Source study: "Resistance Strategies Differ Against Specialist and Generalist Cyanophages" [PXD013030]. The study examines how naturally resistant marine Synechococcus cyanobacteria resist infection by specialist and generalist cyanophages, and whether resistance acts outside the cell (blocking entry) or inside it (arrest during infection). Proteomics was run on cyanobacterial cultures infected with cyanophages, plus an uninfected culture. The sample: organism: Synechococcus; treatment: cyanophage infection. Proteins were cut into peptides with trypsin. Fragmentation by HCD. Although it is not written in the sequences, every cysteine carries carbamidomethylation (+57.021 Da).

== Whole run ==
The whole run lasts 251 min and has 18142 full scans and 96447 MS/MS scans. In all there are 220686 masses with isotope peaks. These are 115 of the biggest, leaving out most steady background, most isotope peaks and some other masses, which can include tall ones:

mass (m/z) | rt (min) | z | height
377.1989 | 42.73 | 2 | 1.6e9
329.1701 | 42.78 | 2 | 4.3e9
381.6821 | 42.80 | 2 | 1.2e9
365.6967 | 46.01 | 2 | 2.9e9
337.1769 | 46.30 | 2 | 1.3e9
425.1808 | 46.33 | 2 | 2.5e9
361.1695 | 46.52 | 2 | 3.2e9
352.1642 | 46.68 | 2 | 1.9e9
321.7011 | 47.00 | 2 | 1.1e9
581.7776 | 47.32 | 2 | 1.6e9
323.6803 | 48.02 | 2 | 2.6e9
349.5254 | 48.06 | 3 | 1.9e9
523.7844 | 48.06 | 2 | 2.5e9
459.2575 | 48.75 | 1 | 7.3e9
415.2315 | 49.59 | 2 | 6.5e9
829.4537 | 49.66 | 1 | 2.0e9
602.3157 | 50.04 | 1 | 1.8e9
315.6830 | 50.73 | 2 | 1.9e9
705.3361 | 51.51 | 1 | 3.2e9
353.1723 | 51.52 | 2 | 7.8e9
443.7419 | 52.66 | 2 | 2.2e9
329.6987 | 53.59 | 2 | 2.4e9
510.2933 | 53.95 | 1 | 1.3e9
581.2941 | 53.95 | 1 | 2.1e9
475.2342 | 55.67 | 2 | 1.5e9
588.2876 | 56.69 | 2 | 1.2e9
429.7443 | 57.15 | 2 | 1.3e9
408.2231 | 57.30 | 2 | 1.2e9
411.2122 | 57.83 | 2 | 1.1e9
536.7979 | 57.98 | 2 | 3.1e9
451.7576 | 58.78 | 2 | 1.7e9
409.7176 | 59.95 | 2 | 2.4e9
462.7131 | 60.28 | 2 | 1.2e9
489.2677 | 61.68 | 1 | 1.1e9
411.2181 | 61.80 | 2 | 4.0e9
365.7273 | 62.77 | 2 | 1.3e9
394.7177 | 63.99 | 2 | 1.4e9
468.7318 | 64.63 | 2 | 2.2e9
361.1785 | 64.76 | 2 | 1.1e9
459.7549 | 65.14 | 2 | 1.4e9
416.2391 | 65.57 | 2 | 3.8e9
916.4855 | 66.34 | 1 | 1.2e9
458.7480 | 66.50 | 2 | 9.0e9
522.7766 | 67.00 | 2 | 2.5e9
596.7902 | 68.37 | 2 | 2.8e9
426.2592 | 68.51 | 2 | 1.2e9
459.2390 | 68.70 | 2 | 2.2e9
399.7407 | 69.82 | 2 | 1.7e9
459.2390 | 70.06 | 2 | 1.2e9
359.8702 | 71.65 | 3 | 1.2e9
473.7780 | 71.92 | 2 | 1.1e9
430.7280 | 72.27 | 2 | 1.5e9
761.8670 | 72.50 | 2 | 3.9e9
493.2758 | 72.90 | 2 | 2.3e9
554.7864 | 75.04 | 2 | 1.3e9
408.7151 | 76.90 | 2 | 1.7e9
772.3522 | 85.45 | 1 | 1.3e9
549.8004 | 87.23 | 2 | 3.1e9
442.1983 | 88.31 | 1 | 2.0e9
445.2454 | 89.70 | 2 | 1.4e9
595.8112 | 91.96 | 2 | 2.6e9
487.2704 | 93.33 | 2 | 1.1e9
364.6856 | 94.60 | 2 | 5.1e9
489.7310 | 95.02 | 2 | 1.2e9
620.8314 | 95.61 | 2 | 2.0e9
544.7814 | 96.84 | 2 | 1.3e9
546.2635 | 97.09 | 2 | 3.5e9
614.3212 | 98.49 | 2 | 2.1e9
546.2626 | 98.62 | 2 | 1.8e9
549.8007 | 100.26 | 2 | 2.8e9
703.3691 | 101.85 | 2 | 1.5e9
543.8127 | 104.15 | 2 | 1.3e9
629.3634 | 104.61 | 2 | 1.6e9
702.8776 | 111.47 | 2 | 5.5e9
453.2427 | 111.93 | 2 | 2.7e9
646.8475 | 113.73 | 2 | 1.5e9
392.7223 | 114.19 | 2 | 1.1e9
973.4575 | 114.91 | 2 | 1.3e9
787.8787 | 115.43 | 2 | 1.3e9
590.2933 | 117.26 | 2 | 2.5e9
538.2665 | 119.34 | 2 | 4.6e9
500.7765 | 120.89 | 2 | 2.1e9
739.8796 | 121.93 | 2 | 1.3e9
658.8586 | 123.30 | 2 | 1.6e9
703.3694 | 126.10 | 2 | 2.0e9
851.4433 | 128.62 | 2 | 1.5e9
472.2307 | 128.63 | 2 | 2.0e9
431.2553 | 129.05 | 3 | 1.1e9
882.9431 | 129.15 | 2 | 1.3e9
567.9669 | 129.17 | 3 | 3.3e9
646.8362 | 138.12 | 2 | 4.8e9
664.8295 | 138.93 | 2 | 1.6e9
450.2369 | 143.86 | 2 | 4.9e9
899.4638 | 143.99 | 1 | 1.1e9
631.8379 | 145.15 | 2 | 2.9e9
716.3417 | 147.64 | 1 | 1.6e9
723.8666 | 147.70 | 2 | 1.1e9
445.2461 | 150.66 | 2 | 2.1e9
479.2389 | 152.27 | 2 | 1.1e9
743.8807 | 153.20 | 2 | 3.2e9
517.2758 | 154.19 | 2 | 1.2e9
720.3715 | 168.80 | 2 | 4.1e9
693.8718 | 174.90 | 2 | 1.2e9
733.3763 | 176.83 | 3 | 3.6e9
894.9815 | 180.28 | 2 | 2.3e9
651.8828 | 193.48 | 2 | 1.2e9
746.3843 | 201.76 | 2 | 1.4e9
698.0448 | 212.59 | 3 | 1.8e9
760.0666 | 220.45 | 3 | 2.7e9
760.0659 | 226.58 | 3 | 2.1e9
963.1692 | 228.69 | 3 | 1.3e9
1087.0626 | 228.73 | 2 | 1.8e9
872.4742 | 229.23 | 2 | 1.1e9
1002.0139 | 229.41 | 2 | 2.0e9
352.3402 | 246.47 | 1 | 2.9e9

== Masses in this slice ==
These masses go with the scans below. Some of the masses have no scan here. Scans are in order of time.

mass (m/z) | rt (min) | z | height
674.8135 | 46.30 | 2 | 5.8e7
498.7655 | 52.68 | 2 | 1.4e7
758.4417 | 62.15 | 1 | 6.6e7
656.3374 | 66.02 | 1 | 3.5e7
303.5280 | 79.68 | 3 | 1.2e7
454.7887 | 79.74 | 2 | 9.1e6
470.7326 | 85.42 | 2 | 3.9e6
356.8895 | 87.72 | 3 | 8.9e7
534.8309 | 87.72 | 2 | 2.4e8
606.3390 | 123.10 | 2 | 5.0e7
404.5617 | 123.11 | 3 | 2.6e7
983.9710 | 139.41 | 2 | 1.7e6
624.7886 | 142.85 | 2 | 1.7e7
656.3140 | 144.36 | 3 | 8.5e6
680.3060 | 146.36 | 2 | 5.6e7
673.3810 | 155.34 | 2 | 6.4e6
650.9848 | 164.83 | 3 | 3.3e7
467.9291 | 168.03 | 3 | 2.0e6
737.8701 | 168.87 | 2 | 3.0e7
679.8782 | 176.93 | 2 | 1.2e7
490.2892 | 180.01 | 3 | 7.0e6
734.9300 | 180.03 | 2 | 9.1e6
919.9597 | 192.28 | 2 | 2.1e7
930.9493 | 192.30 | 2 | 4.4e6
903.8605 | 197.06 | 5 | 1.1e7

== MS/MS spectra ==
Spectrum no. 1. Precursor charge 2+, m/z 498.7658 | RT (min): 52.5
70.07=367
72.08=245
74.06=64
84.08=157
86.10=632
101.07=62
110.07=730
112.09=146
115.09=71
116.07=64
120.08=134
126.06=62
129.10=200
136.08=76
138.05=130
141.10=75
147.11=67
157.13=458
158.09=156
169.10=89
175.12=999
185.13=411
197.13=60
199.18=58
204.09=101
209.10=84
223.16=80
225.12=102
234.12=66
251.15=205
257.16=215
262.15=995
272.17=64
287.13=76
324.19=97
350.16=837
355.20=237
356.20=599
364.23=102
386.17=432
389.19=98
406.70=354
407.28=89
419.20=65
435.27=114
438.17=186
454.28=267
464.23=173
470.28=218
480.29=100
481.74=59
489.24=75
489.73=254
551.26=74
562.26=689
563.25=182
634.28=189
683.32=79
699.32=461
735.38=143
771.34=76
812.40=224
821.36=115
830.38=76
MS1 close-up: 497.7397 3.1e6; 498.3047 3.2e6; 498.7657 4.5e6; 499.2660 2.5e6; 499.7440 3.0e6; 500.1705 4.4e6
Interpreted peaks: -
Proposed peptides: no peptide assigned

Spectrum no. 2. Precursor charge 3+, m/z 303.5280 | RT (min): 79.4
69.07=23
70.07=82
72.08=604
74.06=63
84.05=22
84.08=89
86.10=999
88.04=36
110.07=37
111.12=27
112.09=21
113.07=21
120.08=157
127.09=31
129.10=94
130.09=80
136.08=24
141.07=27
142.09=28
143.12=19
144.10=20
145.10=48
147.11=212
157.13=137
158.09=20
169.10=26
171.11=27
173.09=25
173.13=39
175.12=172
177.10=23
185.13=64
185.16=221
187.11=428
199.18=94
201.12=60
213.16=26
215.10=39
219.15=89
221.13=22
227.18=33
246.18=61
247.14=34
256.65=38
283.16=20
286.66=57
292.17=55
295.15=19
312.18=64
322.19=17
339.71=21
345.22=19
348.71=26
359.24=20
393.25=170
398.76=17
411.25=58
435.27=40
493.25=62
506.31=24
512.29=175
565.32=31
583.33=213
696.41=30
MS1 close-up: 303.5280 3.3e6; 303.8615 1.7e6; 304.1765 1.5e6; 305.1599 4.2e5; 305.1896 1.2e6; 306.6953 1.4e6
Interpreted peaks:
mz,ion
175.12,y1 +R
312.18,y2 +H
411.25,y3 +V
512.29,y4 +T
256.65,y4++
583.33,y5 +A
292.17,y5++
696.41,y6 +L
348.71,y6++
213.16,b2 +VI
158.09,y1-NH3
295.15,y2-NH3
565.32,y5-H2O
283.16,y5-H2O++
339.71,y6-H2O++
185.16,a2
145.10,internal AT-CO
157.13,internal LA-CO
173.09,internal AT
173.13,internal TV-CO
185.13,internal LA
199.18,internal IL-CO
201.12,internal TV
227.18,internal IL
72.08,imm. V
74.06,imm. T
86.10,imm. L/I
110.07,imm. H
112.09,imm. R-NH3
Proposed peptides:
1. VILATVHR (95%)
2. VLLATVHR (5%)
Leucine and isoleucine cannot be told apart here.

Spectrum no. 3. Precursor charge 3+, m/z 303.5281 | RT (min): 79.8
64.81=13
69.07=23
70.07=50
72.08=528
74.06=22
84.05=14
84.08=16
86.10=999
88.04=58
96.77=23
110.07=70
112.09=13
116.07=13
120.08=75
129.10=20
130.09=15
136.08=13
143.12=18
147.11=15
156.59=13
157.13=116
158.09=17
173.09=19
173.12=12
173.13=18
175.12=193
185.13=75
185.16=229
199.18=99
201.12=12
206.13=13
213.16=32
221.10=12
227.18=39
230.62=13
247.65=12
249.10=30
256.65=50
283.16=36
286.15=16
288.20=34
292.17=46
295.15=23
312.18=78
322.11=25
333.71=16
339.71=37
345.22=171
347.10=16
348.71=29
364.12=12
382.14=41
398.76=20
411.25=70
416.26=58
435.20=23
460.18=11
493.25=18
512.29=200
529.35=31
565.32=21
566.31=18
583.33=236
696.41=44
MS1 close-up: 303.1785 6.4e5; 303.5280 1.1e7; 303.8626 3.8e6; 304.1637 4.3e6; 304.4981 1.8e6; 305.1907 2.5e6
The same precursor as scan 2 and at about the same time. Recurring here: scan 2's y2, y3, y4, y4++, y5, y5++, y6 and y6++.
Interpreted peaks:
mz,ion
175.12,y1 +R
312.18,y2 +H
156.59,y2++
411.25,y3 +V
206.13,y3++
512.29,y4 +T
256.65,y4++
583.33,y5 +A
292.17,y5++
696.41,y6 +L
348.71,y6++
213.16,b2 +VI
158.09,y1-NH3
295.15,y2-NH3
247.65,y4-H2O++
565.32,y5-H2O
283.16,y5-H2O++
339.71,y6-H2O++
185.16,a2
157.13,internal LA-CO
173.09,internal AT
173.13,internal TV-CO
185.13,internal LA
199.18,internal IL-CO
201.12,internal TV
227.18,internal IL
72.08,imm. V
74.06,imm. T
86.10,imm. L/I
110.07,imm. H
112.09,imm. R-NH3
Proposed peptides:
1. VILATVHR (95%)
2. VLLATVHR (5%)
Leucine and isoleucine cannot be told apart here.

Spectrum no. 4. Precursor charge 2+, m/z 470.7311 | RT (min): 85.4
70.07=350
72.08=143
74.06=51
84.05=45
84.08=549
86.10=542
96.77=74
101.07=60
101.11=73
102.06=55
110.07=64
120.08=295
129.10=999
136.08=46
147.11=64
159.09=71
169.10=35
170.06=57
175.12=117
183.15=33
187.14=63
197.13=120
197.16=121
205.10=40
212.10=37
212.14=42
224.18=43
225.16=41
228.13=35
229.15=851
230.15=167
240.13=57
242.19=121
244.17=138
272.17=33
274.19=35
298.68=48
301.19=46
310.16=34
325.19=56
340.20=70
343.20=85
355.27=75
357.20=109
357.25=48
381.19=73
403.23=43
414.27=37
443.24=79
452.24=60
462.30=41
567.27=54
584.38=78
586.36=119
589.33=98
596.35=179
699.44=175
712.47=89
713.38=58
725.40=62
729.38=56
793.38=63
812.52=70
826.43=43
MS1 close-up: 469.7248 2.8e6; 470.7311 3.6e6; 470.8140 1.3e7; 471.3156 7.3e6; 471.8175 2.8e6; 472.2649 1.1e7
Interpreted peaks:
mz,ion
175.12,y1 +R
274.19,y2 +V
403.23,y3 +E
589.33,y5 +SV
793.38,y7 +GM[Oxidation]
205.10,b2 +FG
72.08,imm. V
84.05,imm. E-H2O
102.06,imm. E
120.08,imm. F
Proposed peptides:
1. FGM[Oxidation]SVEVR (90%)

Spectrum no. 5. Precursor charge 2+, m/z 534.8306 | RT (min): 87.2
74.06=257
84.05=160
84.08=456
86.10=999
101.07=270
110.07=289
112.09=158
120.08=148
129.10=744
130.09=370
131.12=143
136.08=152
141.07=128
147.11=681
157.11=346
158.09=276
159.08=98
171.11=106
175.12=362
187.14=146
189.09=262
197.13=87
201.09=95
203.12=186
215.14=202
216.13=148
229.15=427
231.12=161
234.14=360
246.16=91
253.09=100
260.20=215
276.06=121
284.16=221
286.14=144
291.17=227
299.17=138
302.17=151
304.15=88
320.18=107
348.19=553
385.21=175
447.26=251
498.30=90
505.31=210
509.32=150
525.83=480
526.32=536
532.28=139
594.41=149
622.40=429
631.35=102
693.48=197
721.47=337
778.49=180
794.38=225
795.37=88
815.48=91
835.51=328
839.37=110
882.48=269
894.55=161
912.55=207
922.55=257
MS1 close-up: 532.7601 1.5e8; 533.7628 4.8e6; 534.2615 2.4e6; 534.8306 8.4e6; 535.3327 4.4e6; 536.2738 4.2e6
Interpreted peaks:
mz,ion
147.11,y1 +K
234.14,y2 +S
291.17,y3 +G
348.19,y4 +G
447.26,y5 +V
912.55,y10
509.32,b5
622.40,b6 +I
721.47,b7 +V
778.49,b8 +G
835.51,b9 +G
922.55,b10 +S
129.10,y1-H2O
130.09,y1-NH3
216.13,y2-H2O
246.16,b5-H2O++
594.41,a6
693.48,a7
894.55,a10
525.83,precursor-H2O++
526.32,precursor-NH3++
84.08,imm. K-NH3
86.10,imm. L/I
112.09,imm. R-NH3
Proposed peptides:
1. RPLAAIVGGSK (99%)

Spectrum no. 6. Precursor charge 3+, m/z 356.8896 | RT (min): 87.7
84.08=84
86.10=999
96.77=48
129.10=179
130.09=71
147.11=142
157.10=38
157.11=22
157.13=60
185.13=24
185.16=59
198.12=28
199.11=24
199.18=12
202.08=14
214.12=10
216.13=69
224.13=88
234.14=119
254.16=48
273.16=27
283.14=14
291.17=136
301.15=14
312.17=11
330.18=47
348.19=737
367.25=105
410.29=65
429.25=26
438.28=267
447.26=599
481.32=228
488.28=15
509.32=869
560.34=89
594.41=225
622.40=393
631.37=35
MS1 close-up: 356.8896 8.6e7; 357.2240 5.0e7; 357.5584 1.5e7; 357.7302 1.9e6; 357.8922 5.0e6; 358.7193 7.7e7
The same neutral mass as scan 5, at another charge. Shared peaks include that scan's b5, b6, y1, y2, y3, y4 and y5.
Interpreted peaks:
mz,ion
147.11,y1 +K
234.14,y2 +S
291.17,y3 +G
348.19,y4 +G
447.26,y5 +V
224.13,y5++
560.34,y6 +I
631.37,y7 +A
254.16,b2 +RP
367.25,b3 +L
438.28,b4 +A
509.32,b5 +A
622.40,b6 +I
129.10,y1-H2O
130.09,y1-NH3
216.13,y2-H2O
273.16,y3-H2O
330.18,y4-H2O
429.25,y5-H2O
410.29,a4
481.32,a5
594.41,a6
157.10,internal VG
157.13,internal LA-CO
185.13,internal LA
202.08,internal GGS
214.12,internal VGG
301.15,internal VGGS
84.08,imm. K-NH3
86.10,imm. L/I
Proposed peptides:
1. RPLAAIVGGSK (99%)

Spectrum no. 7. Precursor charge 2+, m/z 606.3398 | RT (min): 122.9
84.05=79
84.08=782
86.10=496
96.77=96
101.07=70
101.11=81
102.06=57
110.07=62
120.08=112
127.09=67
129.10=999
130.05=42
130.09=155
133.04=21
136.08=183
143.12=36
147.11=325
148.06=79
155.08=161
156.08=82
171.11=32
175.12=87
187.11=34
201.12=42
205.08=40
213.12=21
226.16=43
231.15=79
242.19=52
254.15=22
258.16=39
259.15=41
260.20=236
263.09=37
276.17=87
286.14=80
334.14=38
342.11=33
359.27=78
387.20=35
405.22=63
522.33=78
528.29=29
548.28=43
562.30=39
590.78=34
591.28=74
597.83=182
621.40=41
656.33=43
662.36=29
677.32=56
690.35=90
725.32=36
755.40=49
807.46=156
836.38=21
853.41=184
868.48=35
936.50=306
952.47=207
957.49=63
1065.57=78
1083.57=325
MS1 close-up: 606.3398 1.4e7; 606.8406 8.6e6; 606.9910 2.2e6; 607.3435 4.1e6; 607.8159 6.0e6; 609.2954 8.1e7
Interpreted peaks:
mz,ion
147.11,y1 +K
260.20,y2 +L
359.27,y3 +V
522.33,y4 +Y
621.40,y5 +V
807.46,y7 +GE
936.50,y8 +E
1083.57,y9 +F
276.17,b2 +KF
405.22,b3 +E
591.28,b5 +GE
690.35,b6 +V
853.41,b7 +Y
952.47,b8 +V
1065.57,b9 +L
129.10,y1-H2O
130.09,y1-NH3
242.19,y2-H2O
258.16,b2-H2O
259.15,b2-NH3
387.20,b3-H2O
836.38,b7-NH3
101.11,a1
597.83,precursor-NH3++
286.14,internal GEV
334.14,internal FEG
84.05,imm. E-H2O
84.08,imm. K-NH3
86.10,imm. L/I
102.06,imm. E
120.08,imm. F
136.08,imm. Y
Proposed peptides:
1. KFEGEVYVLK (99%)

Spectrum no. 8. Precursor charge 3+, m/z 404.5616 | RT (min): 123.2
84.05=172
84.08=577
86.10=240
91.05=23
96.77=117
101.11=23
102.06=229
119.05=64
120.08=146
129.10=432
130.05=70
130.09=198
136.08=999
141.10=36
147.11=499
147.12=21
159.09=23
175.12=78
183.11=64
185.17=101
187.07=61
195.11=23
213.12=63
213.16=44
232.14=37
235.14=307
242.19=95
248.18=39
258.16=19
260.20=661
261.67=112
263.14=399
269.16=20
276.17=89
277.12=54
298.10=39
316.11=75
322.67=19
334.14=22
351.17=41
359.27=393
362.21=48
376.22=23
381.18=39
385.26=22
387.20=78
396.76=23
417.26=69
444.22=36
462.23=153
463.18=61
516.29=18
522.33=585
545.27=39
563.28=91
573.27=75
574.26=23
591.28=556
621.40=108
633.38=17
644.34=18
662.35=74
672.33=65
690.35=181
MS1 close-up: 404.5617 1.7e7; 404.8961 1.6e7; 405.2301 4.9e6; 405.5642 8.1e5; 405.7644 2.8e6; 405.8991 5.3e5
Same neutral mass as scan 7, at another charge and at about the same time. Shared peaks include that scan's b2, b5, b6, y1, y2, y3, y4 and y5.
Interpreted peaks:
mz,ion
147.11,y1 +K
260.20,y2 +L
359.27,y3 +V
522.33,y4 +Y
261.67,y4++
621.40,y5 +V
276.17,b2 +KF
462.23,b4 +EG
591.28,b5 +E
690.35,b6 +V
129.10,y1-H2O
130.09,y1-NH3
242.19,y2-H2O
258.16,b2-H2O
387.20,b3-H2O
444.22,b4-H2O
573.27,b5-H2O
672.33,b6-H2O
101.11,a1
248.18,a2
563.28,a5
662.35,a6
185.17,internal VL-CO
187.07,internal EG
213.16,internal VL
235.14,internal VY-CO
263.14,internal VY
277.12,internal FE
298.10,internal EGE-H2O
316.11,internal EGE
334.14,internal FEG
362.21,internal VYV
376.22,internal YVL
463.18,internal FEGE
84.05,imm. E-H2O
84.08,imm. K-NH3
86.10,imm. L/I
102.06,imm. E
120.08,imm. F
136.08,imm. Y
Proposed peptides:
1. KFEGEVYVLK (99%)

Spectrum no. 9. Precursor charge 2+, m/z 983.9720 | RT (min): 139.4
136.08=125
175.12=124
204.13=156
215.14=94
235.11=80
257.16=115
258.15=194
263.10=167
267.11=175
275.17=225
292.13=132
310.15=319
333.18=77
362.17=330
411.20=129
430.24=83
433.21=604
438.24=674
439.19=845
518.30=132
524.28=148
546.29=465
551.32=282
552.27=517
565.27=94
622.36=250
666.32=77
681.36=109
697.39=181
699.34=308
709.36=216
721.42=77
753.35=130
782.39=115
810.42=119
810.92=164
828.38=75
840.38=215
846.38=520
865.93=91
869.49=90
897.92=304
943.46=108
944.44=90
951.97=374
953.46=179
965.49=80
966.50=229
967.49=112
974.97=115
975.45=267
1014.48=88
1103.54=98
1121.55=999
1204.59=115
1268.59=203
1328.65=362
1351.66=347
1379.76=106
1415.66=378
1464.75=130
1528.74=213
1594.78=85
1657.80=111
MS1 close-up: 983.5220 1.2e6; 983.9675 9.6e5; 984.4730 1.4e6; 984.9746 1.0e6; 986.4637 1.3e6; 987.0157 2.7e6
Interpreted peaks: -
Proposed peptides: no peptide assigned

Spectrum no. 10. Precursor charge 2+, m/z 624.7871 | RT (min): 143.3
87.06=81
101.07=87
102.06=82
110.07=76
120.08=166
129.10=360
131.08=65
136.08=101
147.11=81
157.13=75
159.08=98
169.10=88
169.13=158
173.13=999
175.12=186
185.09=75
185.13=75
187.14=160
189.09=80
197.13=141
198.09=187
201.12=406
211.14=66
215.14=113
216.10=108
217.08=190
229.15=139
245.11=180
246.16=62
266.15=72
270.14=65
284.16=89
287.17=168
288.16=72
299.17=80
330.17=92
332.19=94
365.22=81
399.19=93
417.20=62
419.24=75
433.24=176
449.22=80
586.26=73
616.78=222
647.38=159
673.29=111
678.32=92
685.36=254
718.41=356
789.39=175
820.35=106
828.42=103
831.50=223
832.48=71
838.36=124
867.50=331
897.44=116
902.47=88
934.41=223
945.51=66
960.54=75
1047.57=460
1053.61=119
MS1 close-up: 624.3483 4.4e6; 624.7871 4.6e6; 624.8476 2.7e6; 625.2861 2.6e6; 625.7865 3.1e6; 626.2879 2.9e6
Interpreted peaks: -
Proposed peptides: no confident match

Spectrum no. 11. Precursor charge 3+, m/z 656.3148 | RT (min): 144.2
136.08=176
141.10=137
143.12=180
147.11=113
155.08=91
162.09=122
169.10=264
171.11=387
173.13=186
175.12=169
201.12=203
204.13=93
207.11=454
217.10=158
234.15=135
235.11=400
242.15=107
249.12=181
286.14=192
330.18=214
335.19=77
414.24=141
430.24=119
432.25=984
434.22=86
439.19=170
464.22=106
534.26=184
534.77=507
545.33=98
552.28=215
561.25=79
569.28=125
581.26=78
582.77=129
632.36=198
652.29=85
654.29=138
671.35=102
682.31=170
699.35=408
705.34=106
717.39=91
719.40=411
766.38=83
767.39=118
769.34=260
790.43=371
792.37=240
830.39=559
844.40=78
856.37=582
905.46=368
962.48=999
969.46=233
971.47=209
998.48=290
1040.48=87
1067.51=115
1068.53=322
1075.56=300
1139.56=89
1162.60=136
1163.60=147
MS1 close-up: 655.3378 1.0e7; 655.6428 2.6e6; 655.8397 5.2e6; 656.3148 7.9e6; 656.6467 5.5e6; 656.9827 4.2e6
Interpreted peaks: -
Proposed peptides: no confident match

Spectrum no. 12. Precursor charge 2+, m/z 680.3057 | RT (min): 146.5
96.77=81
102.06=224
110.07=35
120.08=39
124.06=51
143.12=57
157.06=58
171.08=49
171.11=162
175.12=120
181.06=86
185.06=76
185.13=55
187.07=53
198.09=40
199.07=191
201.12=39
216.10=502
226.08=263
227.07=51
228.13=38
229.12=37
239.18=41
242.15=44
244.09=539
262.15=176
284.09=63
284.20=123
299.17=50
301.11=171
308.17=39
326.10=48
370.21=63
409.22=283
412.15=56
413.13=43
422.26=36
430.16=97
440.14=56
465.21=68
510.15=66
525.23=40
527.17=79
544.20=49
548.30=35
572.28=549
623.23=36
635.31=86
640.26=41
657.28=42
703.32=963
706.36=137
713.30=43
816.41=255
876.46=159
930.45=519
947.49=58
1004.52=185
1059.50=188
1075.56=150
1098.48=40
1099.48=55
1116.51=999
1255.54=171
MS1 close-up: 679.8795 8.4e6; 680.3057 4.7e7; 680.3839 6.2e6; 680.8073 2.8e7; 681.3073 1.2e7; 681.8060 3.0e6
Interpreted peaks:
mz,ion
175.12,y1 +R
703.32,y5
816.41,y6 +I
930.45,y7 +N
1059.50,y8 +E
1116.51,y9 +G
244.09,b2 +NE
301.11,b3 +G
430.16,b4 +E
544.20,b5 +N
657.28,b6 +I
1099.48,y9-NH3
226.08,b2-H2O
227.07,b2-NH3
284.09,b3-NH3
412.15,b4-H2O
413.13,b4-NH3
527.17,b5-NH3
640.26,b6-NH3
216.10,a2
187.07,internal EG
228.13,internal NI
102.06,imm. E
120.08,imm. F
Proposed peptides:
1. NEGENIM[Oxidation]YFAR (75%)
2. NEGENLM[Oxidation]YFAR (25%)
Leucine and isoleucine cannot be told apart here.

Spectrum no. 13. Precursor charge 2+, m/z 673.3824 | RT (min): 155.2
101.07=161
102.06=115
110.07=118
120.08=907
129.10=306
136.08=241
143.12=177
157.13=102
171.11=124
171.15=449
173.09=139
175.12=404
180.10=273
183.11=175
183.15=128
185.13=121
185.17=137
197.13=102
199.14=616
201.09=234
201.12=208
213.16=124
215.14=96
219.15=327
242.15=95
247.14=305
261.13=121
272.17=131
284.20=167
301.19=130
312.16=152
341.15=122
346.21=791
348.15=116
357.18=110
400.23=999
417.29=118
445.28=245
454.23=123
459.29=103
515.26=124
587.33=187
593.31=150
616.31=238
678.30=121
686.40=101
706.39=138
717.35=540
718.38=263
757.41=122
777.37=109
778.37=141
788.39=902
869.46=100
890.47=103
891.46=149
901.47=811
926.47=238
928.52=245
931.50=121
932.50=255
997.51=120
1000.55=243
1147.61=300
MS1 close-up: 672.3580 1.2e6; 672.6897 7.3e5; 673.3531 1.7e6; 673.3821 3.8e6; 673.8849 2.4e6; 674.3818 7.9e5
Interpreted peaks:
mz,ion
175.12,y1 +R
400.23,y3 +PQ
515.26,y4 +D
616.31,y5 +T
717.35,y6 +T
788.39,y7 +A
901.47,y8 +L
1000.55,y9 +V
1147.61,y10 +F
199.14,b2 +VV
346.21,b3 +F
445.28,b4 +V
928.52,b9-H2O
171.15,a2
157.13,internal LA-CO
173.09,internal AT
185.13,internal LA
185.17,internal VL-CO
213.16,internal VL
219.15,internal VF-CO
247.14,internal VF
284.20,internal VLA
341.15,internal DPQ
101.07,imm. Q
120.08,imm. F
Proposed peptides:
1. VVFVLATTDPQR (99%)

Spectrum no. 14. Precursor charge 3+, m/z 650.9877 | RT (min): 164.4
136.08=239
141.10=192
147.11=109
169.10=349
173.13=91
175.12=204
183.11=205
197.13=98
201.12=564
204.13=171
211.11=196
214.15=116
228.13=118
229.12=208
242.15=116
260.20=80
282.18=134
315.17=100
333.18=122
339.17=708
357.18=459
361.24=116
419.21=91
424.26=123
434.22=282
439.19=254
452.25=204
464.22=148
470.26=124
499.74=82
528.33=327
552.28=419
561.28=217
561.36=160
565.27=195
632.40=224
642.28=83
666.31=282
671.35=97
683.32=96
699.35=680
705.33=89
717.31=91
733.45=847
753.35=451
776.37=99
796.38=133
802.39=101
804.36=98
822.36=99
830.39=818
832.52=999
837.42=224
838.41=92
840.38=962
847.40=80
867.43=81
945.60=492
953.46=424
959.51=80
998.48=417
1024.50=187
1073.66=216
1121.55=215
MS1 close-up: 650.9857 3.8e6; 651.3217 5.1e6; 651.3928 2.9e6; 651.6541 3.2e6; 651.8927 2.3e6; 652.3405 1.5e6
Interpreted peaks: -
Proposed peptides: none found

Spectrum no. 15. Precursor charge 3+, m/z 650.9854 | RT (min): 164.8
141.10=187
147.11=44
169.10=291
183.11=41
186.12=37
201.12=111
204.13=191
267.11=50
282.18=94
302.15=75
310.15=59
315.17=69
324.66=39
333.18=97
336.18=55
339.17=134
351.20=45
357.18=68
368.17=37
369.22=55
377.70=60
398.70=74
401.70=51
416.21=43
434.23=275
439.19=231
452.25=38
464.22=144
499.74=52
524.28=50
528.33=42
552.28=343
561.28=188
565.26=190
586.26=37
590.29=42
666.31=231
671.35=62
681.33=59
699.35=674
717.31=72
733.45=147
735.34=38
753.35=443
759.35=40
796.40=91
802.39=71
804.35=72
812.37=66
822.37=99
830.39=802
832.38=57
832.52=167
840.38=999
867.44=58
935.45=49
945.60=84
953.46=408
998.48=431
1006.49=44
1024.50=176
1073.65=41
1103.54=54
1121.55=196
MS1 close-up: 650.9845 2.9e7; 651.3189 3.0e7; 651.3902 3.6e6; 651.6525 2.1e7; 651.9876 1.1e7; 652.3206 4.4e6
Interpreted peaks: -
Proposed peptides: none found

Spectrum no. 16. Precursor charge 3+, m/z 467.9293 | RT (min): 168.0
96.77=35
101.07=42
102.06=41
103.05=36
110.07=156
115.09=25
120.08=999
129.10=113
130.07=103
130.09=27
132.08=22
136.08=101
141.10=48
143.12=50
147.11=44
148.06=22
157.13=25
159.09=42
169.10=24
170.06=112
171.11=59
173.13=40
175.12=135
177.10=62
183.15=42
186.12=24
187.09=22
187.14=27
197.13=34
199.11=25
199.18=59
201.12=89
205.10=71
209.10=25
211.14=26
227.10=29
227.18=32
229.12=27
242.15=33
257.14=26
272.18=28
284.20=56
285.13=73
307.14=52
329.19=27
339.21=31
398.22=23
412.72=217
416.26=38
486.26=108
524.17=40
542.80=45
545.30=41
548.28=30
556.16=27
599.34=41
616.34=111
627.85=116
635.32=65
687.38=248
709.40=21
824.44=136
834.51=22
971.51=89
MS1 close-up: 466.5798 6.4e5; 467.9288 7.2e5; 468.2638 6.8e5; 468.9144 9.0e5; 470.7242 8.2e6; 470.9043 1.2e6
Interpreted peaks:
mz,ion
175.12,y1 +R
416.26,y3 +LQ
545.30,y4 +E
616.34,y5 +A
687.38,y6 +A
824.44,y7 +H
412.72,y7++
971.51,y8 +F
486.26,y8++
542.80,y9++ +I
599.34,y10++ +L
627.85,y11++ +G
205.10,b2 +FG
187.09,b2-H2O
177.10,a2
143.12,internal GL-CO
171.11,internal GL
199.18,internal LI-CO
209.10,internal HA
227.18,internal LI
242.15,internal LQ
257.14,internal FH-CO
284.20,internal GLI
285.13,internal FH
398.22,internal IFH
101.07,imm. Q
102.06,imm. E
110.07,imm. H
120.08,imm. F
Proposed peptides:
1. FGLIFHAAELQR (99%)

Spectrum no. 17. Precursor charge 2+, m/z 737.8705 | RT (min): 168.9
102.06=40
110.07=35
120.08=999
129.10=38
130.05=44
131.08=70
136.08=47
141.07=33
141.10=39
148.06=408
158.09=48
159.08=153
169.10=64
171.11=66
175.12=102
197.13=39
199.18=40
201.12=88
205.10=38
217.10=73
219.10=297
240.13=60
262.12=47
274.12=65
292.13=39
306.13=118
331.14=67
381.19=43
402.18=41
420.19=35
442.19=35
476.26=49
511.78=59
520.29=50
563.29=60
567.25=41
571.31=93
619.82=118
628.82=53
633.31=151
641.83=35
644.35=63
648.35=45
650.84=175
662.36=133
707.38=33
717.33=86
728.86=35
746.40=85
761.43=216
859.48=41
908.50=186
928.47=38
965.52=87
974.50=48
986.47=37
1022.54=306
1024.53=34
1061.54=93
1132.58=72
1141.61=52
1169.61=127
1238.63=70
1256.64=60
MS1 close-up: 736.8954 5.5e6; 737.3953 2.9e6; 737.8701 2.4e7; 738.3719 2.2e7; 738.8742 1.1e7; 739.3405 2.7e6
Interpreted peaks:
mz,ion
148.06,y1 +E
219.10,y2 +A
306.13,y3 +S
567.25,y6 +GGF
171.11,b2 +IG
476.26,b5 +APH
563.29,b6 +S
662.36,b7 +V
761.43,b8 +V
908.50,b9 +F
965.52,b10 +G
1022.54,b11 +G
511.78,b11++
1169.61,b12 +F
1256.64,b13 +S
628.82,b13++
130.05,y1-H2O
644.35,b7-H2O
1238.63,b13-H2O
619.82,b13-H2O++
1141.61,a12
728.86,precursor-H2O++
131.08,internal SA-CO
141.07,internal SA-H2O
141.10,internal AP-CO
159.08,internal SA
169.10,internal AP
205.10,internal FG
262.12,internal FGG
274.12,internal GFS-H2O
292.13,internal GFS
520.29,internal PHSVV
102.06,imm. E
110.07,imm. H
120.08,imm. F
Proposed peptides:
1. IGAPHSVVFGGFSAE (99%)

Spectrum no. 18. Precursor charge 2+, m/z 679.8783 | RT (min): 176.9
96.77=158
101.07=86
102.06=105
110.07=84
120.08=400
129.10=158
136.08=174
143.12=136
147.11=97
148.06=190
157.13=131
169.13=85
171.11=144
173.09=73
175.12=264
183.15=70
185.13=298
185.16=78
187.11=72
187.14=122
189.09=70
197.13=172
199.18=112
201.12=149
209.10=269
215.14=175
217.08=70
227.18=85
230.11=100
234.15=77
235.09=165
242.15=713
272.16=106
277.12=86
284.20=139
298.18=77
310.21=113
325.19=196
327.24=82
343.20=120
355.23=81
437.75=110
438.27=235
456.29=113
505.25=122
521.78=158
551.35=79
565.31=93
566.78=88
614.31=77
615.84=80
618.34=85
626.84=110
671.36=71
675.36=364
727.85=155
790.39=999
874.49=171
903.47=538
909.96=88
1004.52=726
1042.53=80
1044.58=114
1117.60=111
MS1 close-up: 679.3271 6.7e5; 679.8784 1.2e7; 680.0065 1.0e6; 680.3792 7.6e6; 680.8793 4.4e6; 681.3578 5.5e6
Interpreted peaks:
mz,ion
175.12,y1 +R
505.25,y5
618.34,y6 +I
675.36,y7 +G
790.39,y8 +N[Deamidated]
903.47,y9 +I
1004.52,y10 +T
1117.60,y11 +L
242.15,b3 +GAL
355.23,b4 +L
456.29,b5 +T
438.27,b5-H2O
551.35,b6-H2O
101.07,a2
327.24,a4
671.36,precursor-NH3++
143.12,internal GI-CO
157.13,internal AL-CO
171.11,internal GI
185.13,internal AL
187.14,internal LT-CO
197.13,internal LT-H2O
199.18,internal LL-CO
215.14,internal LT
227.18,internal LL
Proposed peptides:
1. GALLTIN[Deamidated]GIAAGMR (50%)
2. GALLTLN[Deamidated]GIAAGMR (50%)
Leucine and isoleucine cannot be told apart here.

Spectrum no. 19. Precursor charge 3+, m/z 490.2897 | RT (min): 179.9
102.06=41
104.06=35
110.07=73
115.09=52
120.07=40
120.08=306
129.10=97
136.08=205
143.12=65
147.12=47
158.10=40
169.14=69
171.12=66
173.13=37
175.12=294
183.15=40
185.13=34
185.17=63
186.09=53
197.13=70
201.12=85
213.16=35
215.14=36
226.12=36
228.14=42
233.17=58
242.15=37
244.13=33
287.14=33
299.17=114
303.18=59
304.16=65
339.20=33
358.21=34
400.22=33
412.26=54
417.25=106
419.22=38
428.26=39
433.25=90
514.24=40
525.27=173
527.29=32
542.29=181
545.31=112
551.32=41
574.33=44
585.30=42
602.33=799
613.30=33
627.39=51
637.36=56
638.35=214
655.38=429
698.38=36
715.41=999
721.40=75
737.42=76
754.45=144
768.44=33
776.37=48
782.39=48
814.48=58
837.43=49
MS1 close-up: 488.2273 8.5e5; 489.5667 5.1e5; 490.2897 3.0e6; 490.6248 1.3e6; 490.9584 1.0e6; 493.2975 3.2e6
Interpreted peaks:
mz,ion
175.12,y1 +R
304.16,y2 +E
417.25,y3 +I
545.31,y4 +Q
602.33,y5 +G
715.41,y6 +L
358.21,y6++
814.48,y7 +V
244.13,b2 +DK
428.26,b4 +AL
542.29,b5 +N
655.38,b6 +L
754.45,b7 +V
158.10,y1-NH3
287.14,y2-NH3
400.22,y3-NH3
527.29,y4-H2O
585.30,y5-NH3
698.38,y6-NH3
226.12,b2-H2O
525.27,b5-NH3
637.36,b6-H2O
638.35,b6-NH3
737.42,b7-NH3
627.39,a6
185.13,internal AL
242.15,internal QI
299.17,internal ALN
412.26,internal ALNL
Proposed peptides:
1. DKALNLVLGQIER (98%)

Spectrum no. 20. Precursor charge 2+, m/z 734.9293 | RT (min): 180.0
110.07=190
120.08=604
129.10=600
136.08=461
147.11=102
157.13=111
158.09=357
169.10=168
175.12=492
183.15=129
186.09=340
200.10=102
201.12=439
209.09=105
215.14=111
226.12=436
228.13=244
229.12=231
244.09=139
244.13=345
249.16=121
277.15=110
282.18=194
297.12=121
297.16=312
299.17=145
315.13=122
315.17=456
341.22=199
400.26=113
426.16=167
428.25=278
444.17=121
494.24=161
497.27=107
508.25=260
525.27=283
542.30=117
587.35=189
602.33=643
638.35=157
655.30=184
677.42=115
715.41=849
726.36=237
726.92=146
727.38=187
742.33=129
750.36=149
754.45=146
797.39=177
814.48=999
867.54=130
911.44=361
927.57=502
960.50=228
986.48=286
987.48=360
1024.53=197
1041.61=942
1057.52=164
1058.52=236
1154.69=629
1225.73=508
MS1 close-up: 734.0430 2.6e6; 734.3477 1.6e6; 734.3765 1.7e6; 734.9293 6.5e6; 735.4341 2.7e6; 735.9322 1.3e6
Same neutral mass as scan 19, at another charge and at about the same time. Recurring here: that scan's b2, b4, b5, b7, y1, y5, y6 and y7.
Interpreted peaks:
mz,ion
175.12,y1 +R
602.33,y5
715.41,y6 +L
814.48,y7 +V
927.57,y8 +L
1041.61,y9 +N
1154.69,y10 +L
1225.73,y11 +A
677.42,y12++ +K
244.13,b2 +DK
315.17,b3 +A
428.25,b4 +L
542.30,b5 +N
754.45,b7 +LV
867.54,b8 +L
158.09,y1-NH3
226.12,b2-H2O
297.16,b3-H2O
525.27,b5-NH3
638.35,b6-NH3
400.26,a4
186.09,internal GQ
228.13,internal LN
299.17,internal ALN
341.22,internal LNL
Proposed peptides:
1. DKALNLVLGQIER (99%)

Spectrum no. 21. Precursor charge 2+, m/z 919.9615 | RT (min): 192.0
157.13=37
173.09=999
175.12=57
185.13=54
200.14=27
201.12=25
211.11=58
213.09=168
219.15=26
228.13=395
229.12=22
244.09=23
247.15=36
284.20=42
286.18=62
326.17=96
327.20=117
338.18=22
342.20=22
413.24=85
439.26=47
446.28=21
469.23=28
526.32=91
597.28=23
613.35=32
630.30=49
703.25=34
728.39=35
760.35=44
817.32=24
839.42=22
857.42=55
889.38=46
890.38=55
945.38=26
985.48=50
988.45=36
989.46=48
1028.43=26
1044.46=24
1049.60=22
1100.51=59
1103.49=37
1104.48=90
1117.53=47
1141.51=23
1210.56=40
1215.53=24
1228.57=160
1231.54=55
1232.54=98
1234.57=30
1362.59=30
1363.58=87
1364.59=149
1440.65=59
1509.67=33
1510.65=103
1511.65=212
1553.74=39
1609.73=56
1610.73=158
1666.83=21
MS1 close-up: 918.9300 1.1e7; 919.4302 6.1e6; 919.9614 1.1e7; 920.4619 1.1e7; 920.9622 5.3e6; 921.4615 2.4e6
Interpreted peaks:
mz,ion
173.09,y2 +PG
286.18,y3 +L
185.13,b2 +AI
284.20,b3 +V
413.24,b4 +E
526.32,b5 +L
613.35,b6 +S
728.39,b7 +D
857.42,b8 +E
985.48,b9 +Q
1100.51,b10 +D
1228.57,b11 +Q
1440.65,b13 +PD
1553.74,b14 +L
1666.83,b15 +L
839.42,b8-H2O
1210.56,b11-H2O
157.13,a2
201.12,internal LS
211.11,internal VE-H2O
213.09,internal PD
229.12,internal VE
244.09,internal QD
326.17,internal PDL
342.20,internal IVE
439.26,internal PDLL
Proposed peptides:
1. AIVELSDEQDQPDLLPG (99%)

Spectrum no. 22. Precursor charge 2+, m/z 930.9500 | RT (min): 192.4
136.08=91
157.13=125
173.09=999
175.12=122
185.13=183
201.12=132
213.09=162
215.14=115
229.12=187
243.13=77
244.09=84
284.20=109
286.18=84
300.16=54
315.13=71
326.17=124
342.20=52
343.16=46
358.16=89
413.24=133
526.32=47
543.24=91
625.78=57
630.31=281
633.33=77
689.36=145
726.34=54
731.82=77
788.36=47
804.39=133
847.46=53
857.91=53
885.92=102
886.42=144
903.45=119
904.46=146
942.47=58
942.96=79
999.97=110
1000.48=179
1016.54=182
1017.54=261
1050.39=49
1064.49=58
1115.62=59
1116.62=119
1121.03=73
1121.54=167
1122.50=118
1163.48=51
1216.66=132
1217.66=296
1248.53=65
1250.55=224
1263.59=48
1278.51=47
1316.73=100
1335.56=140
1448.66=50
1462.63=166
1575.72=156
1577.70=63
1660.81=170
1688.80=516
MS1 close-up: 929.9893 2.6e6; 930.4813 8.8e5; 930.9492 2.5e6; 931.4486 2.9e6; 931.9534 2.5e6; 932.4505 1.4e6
Relative to scan 21, this peptide measures about 21.98 Da heavier. Shared peaks include that scan's b2, b3, b4, b5, y2 and y3. Shifted by that mass: scan 21's b10 to 1122.50, b11 to 1250.55, b13 to 1462.63, b14 to 1575.72, b15 to 1688.80.
Interpreted peaks:
mz,ion
173.09,y2 +PG
286.18,y3 +L
1248.53,y11
1335.56,y12 +S
1448.66,y13 +L
1577.70,y14 +E
185.13,b2 +AI
284.20,b3 +V
413.24,b4 +E
526.32,b5 +L
1122.50,b10
1250.55,b11 +Q
1462.63,b13 +PD
1575.72,b14 +L
1688.80,b15 +L
157.13,a2
1660.81,a15
326.17,internal PDL
342.20,internal IVE
Proposed peptides:
1. AIVELSDEQDQPDLLPG with a sodium ion in place of a proton (+21.982 Da); the site is not settled (90%)

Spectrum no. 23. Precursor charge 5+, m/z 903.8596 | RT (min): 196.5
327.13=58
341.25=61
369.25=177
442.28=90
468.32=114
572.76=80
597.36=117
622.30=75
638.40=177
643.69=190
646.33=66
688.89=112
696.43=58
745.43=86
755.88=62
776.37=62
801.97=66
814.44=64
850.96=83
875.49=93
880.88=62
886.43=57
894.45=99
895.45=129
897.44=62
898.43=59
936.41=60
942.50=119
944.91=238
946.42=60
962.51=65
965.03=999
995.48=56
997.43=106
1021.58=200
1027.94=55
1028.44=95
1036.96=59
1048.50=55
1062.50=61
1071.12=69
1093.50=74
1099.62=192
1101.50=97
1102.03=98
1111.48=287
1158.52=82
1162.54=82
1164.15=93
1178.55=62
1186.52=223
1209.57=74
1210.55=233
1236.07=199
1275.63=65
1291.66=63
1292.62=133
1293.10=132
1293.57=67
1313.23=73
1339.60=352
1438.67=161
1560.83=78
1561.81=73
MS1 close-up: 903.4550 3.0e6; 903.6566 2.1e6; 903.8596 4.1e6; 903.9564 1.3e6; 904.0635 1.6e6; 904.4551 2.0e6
Interpreted peaks: -
Proposed peptides: no peptide assigned

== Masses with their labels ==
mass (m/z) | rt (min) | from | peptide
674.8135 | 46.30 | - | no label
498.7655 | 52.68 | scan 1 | no label
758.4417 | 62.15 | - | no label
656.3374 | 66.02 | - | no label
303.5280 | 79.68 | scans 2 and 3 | VILATVHR
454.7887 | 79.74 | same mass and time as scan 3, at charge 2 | VILATVHR
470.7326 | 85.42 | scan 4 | FGM[Oxidation]SVEVR
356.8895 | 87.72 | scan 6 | RPLAAIVGGSK
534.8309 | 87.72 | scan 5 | RPLAAIVGGSK
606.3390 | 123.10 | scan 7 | KFEGEVYVLK
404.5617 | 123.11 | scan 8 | KFEGEVYVLK
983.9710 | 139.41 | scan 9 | no label
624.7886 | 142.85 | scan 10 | no label
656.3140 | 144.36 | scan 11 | no label
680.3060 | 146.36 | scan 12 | NEGENIM[Oxidation]YFAR (I or L uncertain)
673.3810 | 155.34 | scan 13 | VVFVLATTDPQR
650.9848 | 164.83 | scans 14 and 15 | no label
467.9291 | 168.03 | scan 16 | FGLIFHAAELQR
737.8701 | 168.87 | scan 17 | IGAPHSVVFGGFSAE
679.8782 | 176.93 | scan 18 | GALLTIN[Deamidated]GIAAGMR (I or L uncertain)
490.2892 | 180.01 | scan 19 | DKALNLVLGQIER
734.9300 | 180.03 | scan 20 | DKALNLVLGQIER
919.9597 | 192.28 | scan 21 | AIVELSDEQDQPDLLPG
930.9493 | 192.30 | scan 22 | AIVELSDEQDQPDLLPG, carrying a sodium ion in place of a proton (+21.982 Da) at an undetermined site
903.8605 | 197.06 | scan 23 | no label